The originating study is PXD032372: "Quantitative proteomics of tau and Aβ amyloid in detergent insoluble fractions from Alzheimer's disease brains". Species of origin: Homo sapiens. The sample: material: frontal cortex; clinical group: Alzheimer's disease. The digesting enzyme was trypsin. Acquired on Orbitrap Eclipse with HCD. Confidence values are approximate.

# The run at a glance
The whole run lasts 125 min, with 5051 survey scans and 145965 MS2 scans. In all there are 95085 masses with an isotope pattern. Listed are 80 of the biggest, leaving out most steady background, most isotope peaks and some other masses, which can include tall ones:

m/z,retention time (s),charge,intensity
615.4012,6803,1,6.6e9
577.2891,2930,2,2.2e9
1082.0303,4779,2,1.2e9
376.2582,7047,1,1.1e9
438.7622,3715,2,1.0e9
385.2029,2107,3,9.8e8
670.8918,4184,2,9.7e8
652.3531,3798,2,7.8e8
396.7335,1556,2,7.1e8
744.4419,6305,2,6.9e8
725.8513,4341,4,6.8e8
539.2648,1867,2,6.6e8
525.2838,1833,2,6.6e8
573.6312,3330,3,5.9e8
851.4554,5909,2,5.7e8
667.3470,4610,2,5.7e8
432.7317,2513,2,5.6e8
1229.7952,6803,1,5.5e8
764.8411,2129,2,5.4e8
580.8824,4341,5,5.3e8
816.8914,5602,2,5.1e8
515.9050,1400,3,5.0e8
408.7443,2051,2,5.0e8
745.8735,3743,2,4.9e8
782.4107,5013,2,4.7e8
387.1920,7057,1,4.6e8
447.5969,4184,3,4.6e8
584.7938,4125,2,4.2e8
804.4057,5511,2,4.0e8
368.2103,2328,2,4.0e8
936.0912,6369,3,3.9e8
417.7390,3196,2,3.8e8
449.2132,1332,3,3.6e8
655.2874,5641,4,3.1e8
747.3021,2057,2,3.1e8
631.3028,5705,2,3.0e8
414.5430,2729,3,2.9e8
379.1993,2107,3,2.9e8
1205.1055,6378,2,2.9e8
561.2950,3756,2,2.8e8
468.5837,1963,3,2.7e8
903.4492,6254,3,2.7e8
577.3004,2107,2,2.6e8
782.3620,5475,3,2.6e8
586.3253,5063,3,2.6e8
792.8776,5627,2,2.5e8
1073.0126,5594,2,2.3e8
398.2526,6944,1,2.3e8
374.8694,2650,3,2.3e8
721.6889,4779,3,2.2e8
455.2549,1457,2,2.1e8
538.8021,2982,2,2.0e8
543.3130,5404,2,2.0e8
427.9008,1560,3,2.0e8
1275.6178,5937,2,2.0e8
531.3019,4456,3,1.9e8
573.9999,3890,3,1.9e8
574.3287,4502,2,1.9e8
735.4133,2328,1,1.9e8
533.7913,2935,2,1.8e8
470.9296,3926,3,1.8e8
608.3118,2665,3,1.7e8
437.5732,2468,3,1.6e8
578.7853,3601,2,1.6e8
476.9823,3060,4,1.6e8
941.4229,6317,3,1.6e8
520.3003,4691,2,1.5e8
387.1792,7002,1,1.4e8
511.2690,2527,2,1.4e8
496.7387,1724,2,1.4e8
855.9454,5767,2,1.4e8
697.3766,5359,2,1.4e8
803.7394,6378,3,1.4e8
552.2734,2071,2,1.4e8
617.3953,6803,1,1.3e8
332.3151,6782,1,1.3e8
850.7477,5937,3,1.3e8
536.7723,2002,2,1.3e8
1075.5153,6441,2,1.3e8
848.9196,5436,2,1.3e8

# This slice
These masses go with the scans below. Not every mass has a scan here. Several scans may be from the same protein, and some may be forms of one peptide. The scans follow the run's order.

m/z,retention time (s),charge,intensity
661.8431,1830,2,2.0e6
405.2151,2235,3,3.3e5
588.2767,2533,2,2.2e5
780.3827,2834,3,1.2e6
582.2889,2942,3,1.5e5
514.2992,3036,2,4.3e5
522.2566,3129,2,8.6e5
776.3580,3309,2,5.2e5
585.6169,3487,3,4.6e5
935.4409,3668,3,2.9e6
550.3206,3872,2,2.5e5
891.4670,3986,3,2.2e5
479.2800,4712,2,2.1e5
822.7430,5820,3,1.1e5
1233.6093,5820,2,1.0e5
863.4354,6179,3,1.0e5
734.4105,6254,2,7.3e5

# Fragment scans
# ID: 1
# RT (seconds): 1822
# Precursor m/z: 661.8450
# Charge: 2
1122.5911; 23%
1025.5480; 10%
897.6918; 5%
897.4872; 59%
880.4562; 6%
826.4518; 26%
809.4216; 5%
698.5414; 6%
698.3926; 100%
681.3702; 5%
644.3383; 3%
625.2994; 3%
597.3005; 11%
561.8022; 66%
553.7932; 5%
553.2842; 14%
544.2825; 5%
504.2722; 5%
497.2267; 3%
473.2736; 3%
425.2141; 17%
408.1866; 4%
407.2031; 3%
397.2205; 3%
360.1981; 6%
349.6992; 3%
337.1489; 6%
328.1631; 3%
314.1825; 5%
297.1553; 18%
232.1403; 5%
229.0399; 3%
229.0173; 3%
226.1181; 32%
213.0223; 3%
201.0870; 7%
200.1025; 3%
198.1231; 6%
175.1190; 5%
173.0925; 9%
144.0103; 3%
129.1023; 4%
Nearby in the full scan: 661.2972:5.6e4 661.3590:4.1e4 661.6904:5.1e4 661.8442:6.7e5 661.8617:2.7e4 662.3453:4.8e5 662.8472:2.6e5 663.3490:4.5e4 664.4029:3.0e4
Interpreted peaks: {"173.0925": "a2", "175.1190": "y1", "198.1231": "int. PQ-CO", "200.1025": "int. QA", "201.0870": "b2", "226.1181": "int. PQ", "232.1403": "y2", "297.1553": "int. PQA", "328.1631": "int. QAQ", "349.6992": "y6²⁺", "360.1981": "y3", "408.1866": "b4-H2O", "425.2141": "int. PQAQ", "553.2842": "y10-NH3²⁺", "561.8022": "y10²⁺", "597.3005": "a6", "625.2994": "b6", "681.3702": "y6-NH3", "698.3926": "y6", "809.4216": "y7-NH3", "826.4518": "y7", "880.4562": "y8-NH3", "897.4872": "y8", "1025.5480": "y9", "1122.5911": "y10"}
Hits:
1. AEPQAQPQLQGR, very strong, 99%

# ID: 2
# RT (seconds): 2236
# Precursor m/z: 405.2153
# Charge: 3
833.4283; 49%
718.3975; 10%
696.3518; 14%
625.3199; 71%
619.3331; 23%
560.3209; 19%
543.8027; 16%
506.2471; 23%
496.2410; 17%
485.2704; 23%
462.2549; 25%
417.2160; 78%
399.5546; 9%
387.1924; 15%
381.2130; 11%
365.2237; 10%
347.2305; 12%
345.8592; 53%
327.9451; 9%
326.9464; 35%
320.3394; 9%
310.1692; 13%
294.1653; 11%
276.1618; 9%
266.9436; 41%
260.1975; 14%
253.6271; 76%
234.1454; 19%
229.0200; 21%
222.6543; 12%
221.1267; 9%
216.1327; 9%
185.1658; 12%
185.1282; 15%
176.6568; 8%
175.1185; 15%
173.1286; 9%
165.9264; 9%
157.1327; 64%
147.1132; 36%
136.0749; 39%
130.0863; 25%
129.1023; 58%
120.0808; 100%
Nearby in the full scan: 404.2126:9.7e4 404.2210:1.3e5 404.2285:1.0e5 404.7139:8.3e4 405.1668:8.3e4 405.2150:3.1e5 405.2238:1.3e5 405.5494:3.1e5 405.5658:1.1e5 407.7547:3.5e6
Interpreted peaks: {"120.0808": "imm F", "129.1023": "y1-H2O", "130.0863": "y1-NH3", "147.1132": "y1", "216.1327": "y2-H2O", "234.1454": "y2", "253.6271": "b4²⁺", "294.1653": "b2", "310.1692": "b5²⁺", "381.2130": "y3", "417.2160": "b7²⁺", "496.2410": "y4", "506.2471": "b4", "619.3331": "b5", "718.3975": "b6", "833.4283": "b7"}
Hits:
1. HRPDLVDFSK, very strong, 99%

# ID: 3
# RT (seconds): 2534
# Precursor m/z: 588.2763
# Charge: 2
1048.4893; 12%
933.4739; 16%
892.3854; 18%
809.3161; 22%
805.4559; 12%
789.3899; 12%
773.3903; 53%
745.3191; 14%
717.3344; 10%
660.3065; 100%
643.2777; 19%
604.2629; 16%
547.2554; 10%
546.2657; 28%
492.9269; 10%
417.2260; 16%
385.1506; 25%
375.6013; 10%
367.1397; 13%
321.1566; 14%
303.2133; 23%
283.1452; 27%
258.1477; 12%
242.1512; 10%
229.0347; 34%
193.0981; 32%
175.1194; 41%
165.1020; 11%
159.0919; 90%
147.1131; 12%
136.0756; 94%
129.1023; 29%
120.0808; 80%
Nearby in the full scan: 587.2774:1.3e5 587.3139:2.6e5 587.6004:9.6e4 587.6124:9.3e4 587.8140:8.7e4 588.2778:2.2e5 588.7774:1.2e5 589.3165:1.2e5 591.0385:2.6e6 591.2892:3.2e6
Interpreted peaks: {"159.0919": "imm W", "175.1194": "y1", "385.1506": "b3-H2O", "417.2260": "y3", "546.2657": "y4", "643.2777": "y5-NH3", "660.3065": "y5", "773.3903": "y6"}
Hits:
1. ESWLNENQR, very strong, 99%

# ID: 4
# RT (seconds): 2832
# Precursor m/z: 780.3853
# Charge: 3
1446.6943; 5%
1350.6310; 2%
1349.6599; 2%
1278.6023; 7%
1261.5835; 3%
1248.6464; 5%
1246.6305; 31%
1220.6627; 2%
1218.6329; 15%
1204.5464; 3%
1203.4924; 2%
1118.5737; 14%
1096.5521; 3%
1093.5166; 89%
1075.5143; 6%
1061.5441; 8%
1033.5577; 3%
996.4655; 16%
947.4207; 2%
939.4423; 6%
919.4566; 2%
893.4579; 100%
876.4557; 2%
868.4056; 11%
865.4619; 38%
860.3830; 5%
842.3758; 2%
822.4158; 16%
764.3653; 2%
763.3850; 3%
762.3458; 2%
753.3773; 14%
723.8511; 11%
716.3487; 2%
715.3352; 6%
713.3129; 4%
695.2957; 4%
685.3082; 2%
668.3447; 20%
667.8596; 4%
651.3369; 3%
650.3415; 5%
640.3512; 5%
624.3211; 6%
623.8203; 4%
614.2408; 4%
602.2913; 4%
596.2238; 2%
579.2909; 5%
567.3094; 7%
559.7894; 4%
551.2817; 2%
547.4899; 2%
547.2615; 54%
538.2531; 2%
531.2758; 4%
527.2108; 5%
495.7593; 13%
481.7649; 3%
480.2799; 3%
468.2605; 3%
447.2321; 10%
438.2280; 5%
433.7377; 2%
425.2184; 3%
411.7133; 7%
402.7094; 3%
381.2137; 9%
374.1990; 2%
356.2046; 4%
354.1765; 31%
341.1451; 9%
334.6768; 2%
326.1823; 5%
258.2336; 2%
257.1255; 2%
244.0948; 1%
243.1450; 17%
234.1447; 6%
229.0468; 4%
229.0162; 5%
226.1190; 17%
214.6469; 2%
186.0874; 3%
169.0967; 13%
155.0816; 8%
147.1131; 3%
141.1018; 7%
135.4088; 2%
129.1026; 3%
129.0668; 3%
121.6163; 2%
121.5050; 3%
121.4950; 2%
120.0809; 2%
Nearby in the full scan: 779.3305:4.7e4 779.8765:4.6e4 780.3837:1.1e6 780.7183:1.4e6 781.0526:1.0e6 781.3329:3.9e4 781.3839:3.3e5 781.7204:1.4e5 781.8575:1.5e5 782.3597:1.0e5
Interpreted peaks: {"120.0809": "imm F", "129.0668": "b2", "129.1026": "y1-H2O", "141.1018": "int. AP-CO", "147.1131": "y1", "155.0816": "int. PG", "169.0967": "int. AP", "186.0874": "int. GQ", "226.1190": "int. QP", "234.1447": "y2", "244.0948": "int. GAD", "257.1255": "int. AGQ", "334.6768": "b8²⁺", "341.1451": "int. PGAD", "354.1765": "int. PAGQ", "356.2046": "b4", "374.1990": "b9-H2O²⁺", "381.2137": "y3", "402.7094": "b10-H2O²⁺", "411.7133": "b10²⁺", "438.2280": "b11-H2O²⁺", "447.2321": "b11²⁺", "480.2799": "y4", "495.7593": "b12²⁺", "527.2108": "int. PGADGE", "531.2758": "b13²⁺", "538.2531": "y11-H2O²⁺", "547.2615": "y11²⁺", "551.2817": "b14-NH3²⁺", "559.7894": "b14²⁺", "567.3094": "b7", "602.2913": "y12-H2O²⁺", "623.8203": "b15²⁺", "624.3211": "b15²⁺+i", "640.3512": "a8", "650.3415": "b8-H2O", "668.3447": "b8", "715.3352": "y15-NH3²⁺", "723.8511": "y15²⁺", "753.3773": "y7", "822.4158": "b10", "865.4619": "a11", "868.4056": "y8", "893.4579": "b11", "939.4423": "y9", "996.4655": "y10", "1033.5577": "a13", "1061.5441": "b13", "1075.5143": "y11-H2O", "1093.5166": "y11", "1118.5737": "b14", "1204.5464": "y12-NH3", "1218.6329": "a15", "1246.6305": "b15", "1261.5835": "y13-NH3", "1278.6023": "y13", "1446.6943": "y15"}
Hits:
1. AGARPGGTPGAPAGQPGADGESVFSK, very strong, 99%

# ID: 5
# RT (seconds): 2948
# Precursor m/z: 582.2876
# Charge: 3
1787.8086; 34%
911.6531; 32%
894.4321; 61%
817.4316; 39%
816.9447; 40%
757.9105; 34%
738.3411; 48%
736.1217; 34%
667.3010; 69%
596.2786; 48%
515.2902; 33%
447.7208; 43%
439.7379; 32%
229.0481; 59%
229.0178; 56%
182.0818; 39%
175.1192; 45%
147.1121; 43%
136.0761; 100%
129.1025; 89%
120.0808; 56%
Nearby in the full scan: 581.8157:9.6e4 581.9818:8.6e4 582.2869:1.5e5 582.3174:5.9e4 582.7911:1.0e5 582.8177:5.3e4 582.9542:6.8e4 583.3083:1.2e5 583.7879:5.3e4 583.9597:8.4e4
Interpreted peaks: {"136.0761": "imm Y", "175.1192": "y1", "447.7208": "b8²⁺", "667.3010": "y5", "738.3411": "y6", "894.4321": "b8"}
Hits:
1. KHEAIEADIAAYEER, strong, 90%

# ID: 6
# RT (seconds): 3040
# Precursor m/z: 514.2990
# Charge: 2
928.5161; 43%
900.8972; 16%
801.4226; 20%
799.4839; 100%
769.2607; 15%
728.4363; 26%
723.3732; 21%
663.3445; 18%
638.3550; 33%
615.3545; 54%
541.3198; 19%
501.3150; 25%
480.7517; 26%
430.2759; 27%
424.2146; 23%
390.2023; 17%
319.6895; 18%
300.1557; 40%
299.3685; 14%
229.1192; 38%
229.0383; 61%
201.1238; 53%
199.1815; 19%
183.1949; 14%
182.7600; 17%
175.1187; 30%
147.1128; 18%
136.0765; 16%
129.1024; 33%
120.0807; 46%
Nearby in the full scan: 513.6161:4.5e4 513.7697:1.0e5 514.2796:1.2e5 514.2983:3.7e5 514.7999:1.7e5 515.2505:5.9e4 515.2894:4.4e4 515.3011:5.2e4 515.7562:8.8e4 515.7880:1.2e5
Interpreted peaks: {"175.1187": "y1", "201.1238": "a2", "229.1192": "b2", "300.1557": "b3", "430.2759": "y4", "501.3150": "y5", "615.3545": "y6", "723.3732": "b8-NH3", "728.4363": "y7", "799.4839": "y8", "928.5161": "y9"}
Hits:
1. VEALNAAALR, very strong, 99%

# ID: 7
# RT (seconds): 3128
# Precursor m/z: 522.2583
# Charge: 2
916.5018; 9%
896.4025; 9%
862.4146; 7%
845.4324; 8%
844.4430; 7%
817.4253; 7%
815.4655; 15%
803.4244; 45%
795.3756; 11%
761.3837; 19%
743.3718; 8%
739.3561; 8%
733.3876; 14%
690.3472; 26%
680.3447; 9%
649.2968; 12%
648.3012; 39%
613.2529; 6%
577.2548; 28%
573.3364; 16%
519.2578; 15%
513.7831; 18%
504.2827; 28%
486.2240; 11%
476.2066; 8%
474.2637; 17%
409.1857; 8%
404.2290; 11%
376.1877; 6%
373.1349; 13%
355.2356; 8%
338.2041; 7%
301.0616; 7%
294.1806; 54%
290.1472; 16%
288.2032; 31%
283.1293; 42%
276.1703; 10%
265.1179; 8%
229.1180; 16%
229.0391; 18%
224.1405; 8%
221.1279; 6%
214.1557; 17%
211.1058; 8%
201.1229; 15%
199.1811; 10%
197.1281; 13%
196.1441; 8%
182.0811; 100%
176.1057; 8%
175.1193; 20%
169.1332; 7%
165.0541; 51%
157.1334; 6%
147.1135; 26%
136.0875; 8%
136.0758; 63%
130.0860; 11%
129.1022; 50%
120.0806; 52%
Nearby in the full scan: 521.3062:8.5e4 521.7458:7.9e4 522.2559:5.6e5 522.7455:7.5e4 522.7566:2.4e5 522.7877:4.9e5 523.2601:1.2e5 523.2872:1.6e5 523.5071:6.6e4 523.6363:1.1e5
Interpreted peaks: {"120.0806": "imm F", "136.0758": "imm Y", "182.0811": "y1", "265.1179": "y2-H2O", "276.1703": "b2", "283.1293": "y2", "373.1349": "int. QDE", "404.2290": "b3", "519.2578": "b4", "648.3012": "b5", "733.3876": "a6", "743.3718": "b6-H2O", "761.3837": "b6"}
Hits:
1. KFQDEITY, very strong, 99%

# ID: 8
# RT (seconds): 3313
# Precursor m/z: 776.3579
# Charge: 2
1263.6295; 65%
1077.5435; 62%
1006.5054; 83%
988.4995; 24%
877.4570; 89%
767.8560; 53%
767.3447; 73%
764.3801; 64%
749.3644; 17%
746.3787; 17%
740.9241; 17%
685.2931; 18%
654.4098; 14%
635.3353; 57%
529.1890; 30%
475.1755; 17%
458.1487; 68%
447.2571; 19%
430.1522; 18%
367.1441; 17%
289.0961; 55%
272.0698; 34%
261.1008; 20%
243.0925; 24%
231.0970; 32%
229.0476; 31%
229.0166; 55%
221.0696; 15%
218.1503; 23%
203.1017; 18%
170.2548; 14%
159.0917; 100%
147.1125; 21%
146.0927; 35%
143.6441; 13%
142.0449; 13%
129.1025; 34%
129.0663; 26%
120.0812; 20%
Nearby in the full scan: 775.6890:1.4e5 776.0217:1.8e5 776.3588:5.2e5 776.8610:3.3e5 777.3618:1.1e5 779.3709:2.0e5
Interpreted peaks: {"129.1025": "y1-H2O", "147.1125": "y1", "159.0917": "imm W", "203.1017": "int. TT", "218.1503": "y2", "261.1008": "a2", "272.0698": "b2-NH3", "289.0961": "b2", "447.2571": "y4", "458.1487": "b3-NH3", "475.1755": "b3", "529.1890": "b4-NH3", "635.3353": "y6", "764.3801": "y7", "877.4570": "y8", "988.4995": "y9-H2O", "1006.5054": "y9", "1077.5435": "y10", "1263.6295": "y11"}
Hits:
1. QC(+57.02)WAELESTTQAK, very strong, 99%

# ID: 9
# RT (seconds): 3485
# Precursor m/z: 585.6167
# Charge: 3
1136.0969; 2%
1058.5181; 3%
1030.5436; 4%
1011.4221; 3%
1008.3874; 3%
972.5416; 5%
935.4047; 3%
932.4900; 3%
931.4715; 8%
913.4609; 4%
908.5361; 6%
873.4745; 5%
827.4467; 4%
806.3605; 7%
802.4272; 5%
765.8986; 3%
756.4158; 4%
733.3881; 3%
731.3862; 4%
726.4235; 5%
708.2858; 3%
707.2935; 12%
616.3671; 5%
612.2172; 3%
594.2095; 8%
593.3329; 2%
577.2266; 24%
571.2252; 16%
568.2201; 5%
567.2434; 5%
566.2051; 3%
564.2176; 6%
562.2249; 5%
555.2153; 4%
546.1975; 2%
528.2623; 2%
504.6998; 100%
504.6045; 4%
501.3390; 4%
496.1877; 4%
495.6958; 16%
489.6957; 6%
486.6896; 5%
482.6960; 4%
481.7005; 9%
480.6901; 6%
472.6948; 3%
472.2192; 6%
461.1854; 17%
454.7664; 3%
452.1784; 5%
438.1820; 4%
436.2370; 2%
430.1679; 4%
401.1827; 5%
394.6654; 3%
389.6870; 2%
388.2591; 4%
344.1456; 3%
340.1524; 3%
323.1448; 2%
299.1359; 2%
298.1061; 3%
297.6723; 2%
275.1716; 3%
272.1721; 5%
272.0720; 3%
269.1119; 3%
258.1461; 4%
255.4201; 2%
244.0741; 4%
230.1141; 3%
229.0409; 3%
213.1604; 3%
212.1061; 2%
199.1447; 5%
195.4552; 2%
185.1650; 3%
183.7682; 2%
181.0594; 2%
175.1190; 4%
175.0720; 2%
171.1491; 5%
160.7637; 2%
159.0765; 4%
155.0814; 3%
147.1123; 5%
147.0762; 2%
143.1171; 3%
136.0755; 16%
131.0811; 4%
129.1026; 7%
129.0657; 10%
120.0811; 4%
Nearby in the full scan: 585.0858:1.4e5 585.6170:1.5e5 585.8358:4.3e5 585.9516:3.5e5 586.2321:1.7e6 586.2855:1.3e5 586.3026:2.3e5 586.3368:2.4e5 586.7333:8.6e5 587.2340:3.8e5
Interpreted peaks: {"129.1026": "y1-H2O", "147.1123": "y1", "258.1461": "y2-NH3", "272.0720": "b2-H2O", "275.1716": "y2", "388.2591": "y3", "501.3390": "y4", "594.2095": "b5-H2O", "612.2172": "b5", "616.3671": "y5", "707.2935": "b6-H2O", "708.2858": "b6-NH3", "731.3862": "y6", "733.3881": "y13²⁺", "802.4272": "y7", "806.3605": "b7-H2O", "913.4609": "y8-H2O", "931.4715": "y8", "935.4047": "b8-H2O", "1030.5436": "y9"}
Hits:
1. EC(+57.02)GQHLVEADDLLQK, very strong, 99%

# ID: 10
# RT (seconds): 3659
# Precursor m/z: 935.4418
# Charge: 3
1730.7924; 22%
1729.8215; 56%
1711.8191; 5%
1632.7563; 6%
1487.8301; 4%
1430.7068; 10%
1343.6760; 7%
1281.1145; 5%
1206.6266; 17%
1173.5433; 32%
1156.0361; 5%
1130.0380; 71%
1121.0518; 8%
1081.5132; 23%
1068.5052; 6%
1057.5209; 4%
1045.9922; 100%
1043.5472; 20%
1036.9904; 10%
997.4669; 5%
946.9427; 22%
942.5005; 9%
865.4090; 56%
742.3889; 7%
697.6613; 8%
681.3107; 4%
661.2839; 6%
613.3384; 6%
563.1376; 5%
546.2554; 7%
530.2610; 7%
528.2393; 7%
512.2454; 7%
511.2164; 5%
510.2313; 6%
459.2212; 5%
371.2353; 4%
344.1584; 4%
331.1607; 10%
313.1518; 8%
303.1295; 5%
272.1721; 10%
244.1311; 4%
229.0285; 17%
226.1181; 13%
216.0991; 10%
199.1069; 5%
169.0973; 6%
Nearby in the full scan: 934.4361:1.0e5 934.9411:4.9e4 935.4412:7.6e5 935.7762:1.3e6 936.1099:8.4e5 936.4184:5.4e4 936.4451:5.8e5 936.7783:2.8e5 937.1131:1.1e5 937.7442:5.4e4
Interpreted peaks: {"169.0973": "int. PA", "199.1069": "int. PT", "216.0991": "int. SQ", "226.1181": "b3-H2O", "244.1311": "b3", "272.1721": "y2", "303.1295": "int. SQS", "313.1518": "b4-H2O", "331.1607": "b4", "371.2353": "y3", "459.2212": "b5", "528.2393": "b6-H2O", "530.2610": "int. PAPTY", "546.2554": "b6", "613.3384": "y5", "661.2839": "int. PTYPSD", "742.3889": "y6", "865.4090": "y15²⁺", "942.5005": "y8", "946.9427": "y16²⁺", "997.4669": "y17²⁺", "1036.9904": "y18-H2O²⁺", "1043.5472": "y9", "1045.9922": "y18²⁺", "1081.5132": "y19²⁺", "1121.0518": "y20-H2O²⁺", "1130.0380": "y20²⁺", "1173.5433": "y21²⁺", "1206.6266": "y10", "1281.1145": "y23²⁺", "1343.6760": "y11", "1430.7068": "y12", "1632.7563": "y14", "1711.8191": "y15-H2O", "1729.8215": "y15"}
Hits:
1. GSVSQSPAPTYPSDSHYTSLEQNVPR, very strong, 99%

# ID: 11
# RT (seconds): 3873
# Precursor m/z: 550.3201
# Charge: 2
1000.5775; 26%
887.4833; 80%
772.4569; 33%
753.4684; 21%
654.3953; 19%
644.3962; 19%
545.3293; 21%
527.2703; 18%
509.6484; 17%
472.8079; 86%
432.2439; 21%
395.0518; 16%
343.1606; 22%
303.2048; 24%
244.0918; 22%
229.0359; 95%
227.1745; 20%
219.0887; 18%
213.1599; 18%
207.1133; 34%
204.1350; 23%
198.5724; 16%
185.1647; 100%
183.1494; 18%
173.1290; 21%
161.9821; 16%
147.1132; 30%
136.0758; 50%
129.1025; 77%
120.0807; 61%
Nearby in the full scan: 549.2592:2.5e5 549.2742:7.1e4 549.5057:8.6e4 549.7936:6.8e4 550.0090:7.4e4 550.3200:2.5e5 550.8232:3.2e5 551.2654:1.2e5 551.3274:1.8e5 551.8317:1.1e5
Interpreted peaks: {"129.1025": "y1-H2O", "147.1132": "y1", "185.1647": "a2", "204.1350": "y2", "213.1599": "b2", "303.2048": "y3", "343.1606": "int. DQV", "432.2439": "y4", "545.3293": "y5", "644.3962": "y6", "772.4569": "y7", "887.4833": "y8", "1000.5775": "y9"}
Hits:
1. VLDQVLEVGK, very strong, 99%

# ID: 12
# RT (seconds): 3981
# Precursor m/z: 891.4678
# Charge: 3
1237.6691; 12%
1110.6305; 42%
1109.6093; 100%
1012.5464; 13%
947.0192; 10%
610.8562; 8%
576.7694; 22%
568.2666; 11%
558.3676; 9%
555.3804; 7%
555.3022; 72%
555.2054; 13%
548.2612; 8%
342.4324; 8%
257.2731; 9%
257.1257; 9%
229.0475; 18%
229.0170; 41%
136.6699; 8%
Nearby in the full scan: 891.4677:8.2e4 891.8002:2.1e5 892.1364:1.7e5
Interpreted peaks: {"257.1257": "int. QQ", "555.3022": "y10²⁺", "1012.5464": "y9", "1109.6093": "y10", "1237.6691": "y11"}
Hits:
1. QPQTQQQQQGLGLQPPQQALTQAR, weak, 60%
2. anything else, weak, 40%

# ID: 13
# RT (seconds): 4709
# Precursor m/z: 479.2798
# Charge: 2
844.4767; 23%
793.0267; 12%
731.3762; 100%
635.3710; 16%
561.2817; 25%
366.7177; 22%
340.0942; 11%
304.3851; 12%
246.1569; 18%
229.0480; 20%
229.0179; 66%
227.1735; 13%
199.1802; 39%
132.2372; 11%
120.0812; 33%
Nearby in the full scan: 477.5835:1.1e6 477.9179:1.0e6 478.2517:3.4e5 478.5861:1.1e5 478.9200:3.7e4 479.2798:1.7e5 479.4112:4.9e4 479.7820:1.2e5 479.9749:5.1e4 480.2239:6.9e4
Interpreted peaks: {"199.1802": "a2", "227.1735": "b2", "246.1569": "y2", "561.2817": "y4", "731.3762": "y6", "844.4767": "y7"}
Hits:
1. LLGLWEAR, very strong, 98%

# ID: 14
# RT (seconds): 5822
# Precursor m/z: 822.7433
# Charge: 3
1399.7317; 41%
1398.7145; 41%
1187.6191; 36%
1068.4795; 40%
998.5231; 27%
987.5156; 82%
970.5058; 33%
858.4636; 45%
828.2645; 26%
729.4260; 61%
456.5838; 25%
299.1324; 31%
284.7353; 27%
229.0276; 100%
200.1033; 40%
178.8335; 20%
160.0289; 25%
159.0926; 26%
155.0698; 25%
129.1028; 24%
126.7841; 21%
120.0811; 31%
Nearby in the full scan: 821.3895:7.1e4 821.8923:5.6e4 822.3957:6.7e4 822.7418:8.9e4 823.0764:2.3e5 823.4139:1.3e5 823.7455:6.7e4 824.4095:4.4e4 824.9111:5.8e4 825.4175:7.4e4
Interpreted peaks: {"200.1033": "b2", "299.1324": "int. PNS", "729.4260": "y7", "858.4636": "y8", "987.5156": "y9", "1068.4795": "b12", "1187.6191": "y11", "1398.7145": "y13"}
Hits:
1. AQEAAGGSEGPLPNSLEEADALLAR, strong, 90%

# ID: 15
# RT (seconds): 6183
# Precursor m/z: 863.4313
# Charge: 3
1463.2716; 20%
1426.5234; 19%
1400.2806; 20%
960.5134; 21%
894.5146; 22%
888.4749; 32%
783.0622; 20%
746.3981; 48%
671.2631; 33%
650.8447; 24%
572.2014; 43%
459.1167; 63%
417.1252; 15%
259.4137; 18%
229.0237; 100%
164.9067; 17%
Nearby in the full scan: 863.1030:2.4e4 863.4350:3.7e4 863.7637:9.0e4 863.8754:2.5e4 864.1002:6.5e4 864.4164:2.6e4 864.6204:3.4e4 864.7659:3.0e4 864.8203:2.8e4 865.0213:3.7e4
Interpreted peaks: {"459.1167": "b4", "572.2014": "b5", "671.2631": "b6", "746.3981": "y15²⁺", "888.4749": "y19²⁺", "894.5146": "y8"}
Hits:
1. C(+39.99)GEELVAAGGAVGPGADTVHLVGLAER, very weak, 35%
2. anything else, moderate, 65%

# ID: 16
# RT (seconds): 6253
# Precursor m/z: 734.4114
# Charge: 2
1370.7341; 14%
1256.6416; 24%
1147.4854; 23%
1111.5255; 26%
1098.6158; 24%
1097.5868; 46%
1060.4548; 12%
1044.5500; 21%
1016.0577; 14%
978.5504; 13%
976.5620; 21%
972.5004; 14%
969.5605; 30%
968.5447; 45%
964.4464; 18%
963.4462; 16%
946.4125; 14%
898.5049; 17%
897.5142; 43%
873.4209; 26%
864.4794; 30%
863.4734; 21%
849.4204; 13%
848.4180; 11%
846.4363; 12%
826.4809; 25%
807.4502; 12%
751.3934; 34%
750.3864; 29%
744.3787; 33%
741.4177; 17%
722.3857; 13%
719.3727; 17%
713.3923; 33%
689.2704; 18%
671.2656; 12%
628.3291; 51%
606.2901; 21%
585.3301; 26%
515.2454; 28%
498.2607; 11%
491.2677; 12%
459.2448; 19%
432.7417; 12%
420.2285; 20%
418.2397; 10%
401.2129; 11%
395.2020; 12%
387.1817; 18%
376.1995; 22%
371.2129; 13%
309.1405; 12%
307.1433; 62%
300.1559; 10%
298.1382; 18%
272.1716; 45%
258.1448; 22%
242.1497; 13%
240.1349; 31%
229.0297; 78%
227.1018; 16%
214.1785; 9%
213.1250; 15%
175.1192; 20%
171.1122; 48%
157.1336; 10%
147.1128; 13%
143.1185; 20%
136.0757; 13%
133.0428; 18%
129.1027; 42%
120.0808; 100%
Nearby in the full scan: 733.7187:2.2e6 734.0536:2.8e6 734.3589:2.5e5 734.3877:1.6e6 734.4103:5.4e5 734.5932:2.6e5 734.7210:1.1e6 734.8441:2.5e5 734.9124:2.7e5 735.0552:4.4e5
Interpreted peaks: {"175.1192": "y1", "240.1349": "b3-H2O", "258.1448": "b3", "272.1716": "y2", "300.1559": "int. GLE", "401.2129": "y3", "585.3301": "y5", "713.3923": "y6", "826.4809": "y7", "897.5142": "y8", "968.5447": "y9", "1097.5868": "y10"}
Hits:
1. LSGLEAALQALEPR, very strong, 98%
Probable co-eluting peptide: LGANSGLHIIIFDEIDAIC(+57.02)K (3+, m/z 733.72): y1 147.1128, b2 171.1122, b3 242.1497, y2 307.1433, y3 420.2285, y5 606.2901, y6 719.3727, b8 750.3864, y7 848.4180, b9 863.4734, y8 963.4462, b10 976.5620

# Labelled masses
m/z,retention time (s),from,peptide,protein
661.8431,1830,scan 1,AEPQAQPQLQGR,BSN
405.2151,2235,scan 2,HRPDLVDFSK,SPTBN4
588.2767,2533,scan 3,ESWLNENQR,SPTBN4
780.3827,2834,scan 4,AGARPGGTPGAPAGQPGADGESVFSK,BSN
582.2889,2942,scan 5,KHEAIEADIAAYEER,SPTBN4
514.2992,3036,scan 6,VEALNAAALR,SPTBN4
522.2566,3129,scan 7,KFQDEITY,BSN
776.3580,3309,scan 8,QC(+57.02)WAELESTTQAK,SPTBN4
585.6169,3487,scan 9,EC(+57.02)GQHLVEADDLLQK,SPTBN4
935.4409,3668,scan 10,GSVSQSPAPTYPSDSHYTSLEQNVPR,BSN
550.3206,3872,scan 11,VLDQVLEVGK,SPTBN4
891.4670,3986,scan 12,QPQTQQQQQGLGLQPPQQALTQAR (uncertain),"BSN, if the peptide is right"
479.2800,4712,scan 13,LLGLWEAR,SPTBN4
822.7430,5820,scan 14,AQEAAGGSEGPLPNSLEEADALLAR,SPTBN4
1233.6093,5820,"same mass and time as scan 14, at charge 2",AQEAAGGSEGPLPNSLEEADALLAR,SPTBN4
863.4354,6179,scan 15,C(+39.99)GEELVAAGGAVGPGADTVHLVGLAER (only a guess),"SPTBN4, if the peptide is right"
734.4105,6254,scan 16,LSGLEAALQALEPR,SPTBN4

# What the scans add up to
- Scans 1, 4, 7 and 10: 4 peptides of Protein bassoon (BSN, Q9UPA5). These scans cover residues 3204-3229, 3403-3410, 3739-3750 and 3873-3898 of its 3926 residues. Scan 12 may belong here too.
- Scans 2, 3, 5, 6, 8, 9, 11, 13, 14 and 16: 10 peptides of Spectrin beta chain, non-erythrocytic 4 (SPTBN4, Q9H254). These scans cover residues 222-231, 300-309, 442-450, 470-484, 562-576, 591-600, 1024-1037, 1107-1131, 1184-1191 and 1390-1402 of its 2564 residues. Scan 15 may belong here too.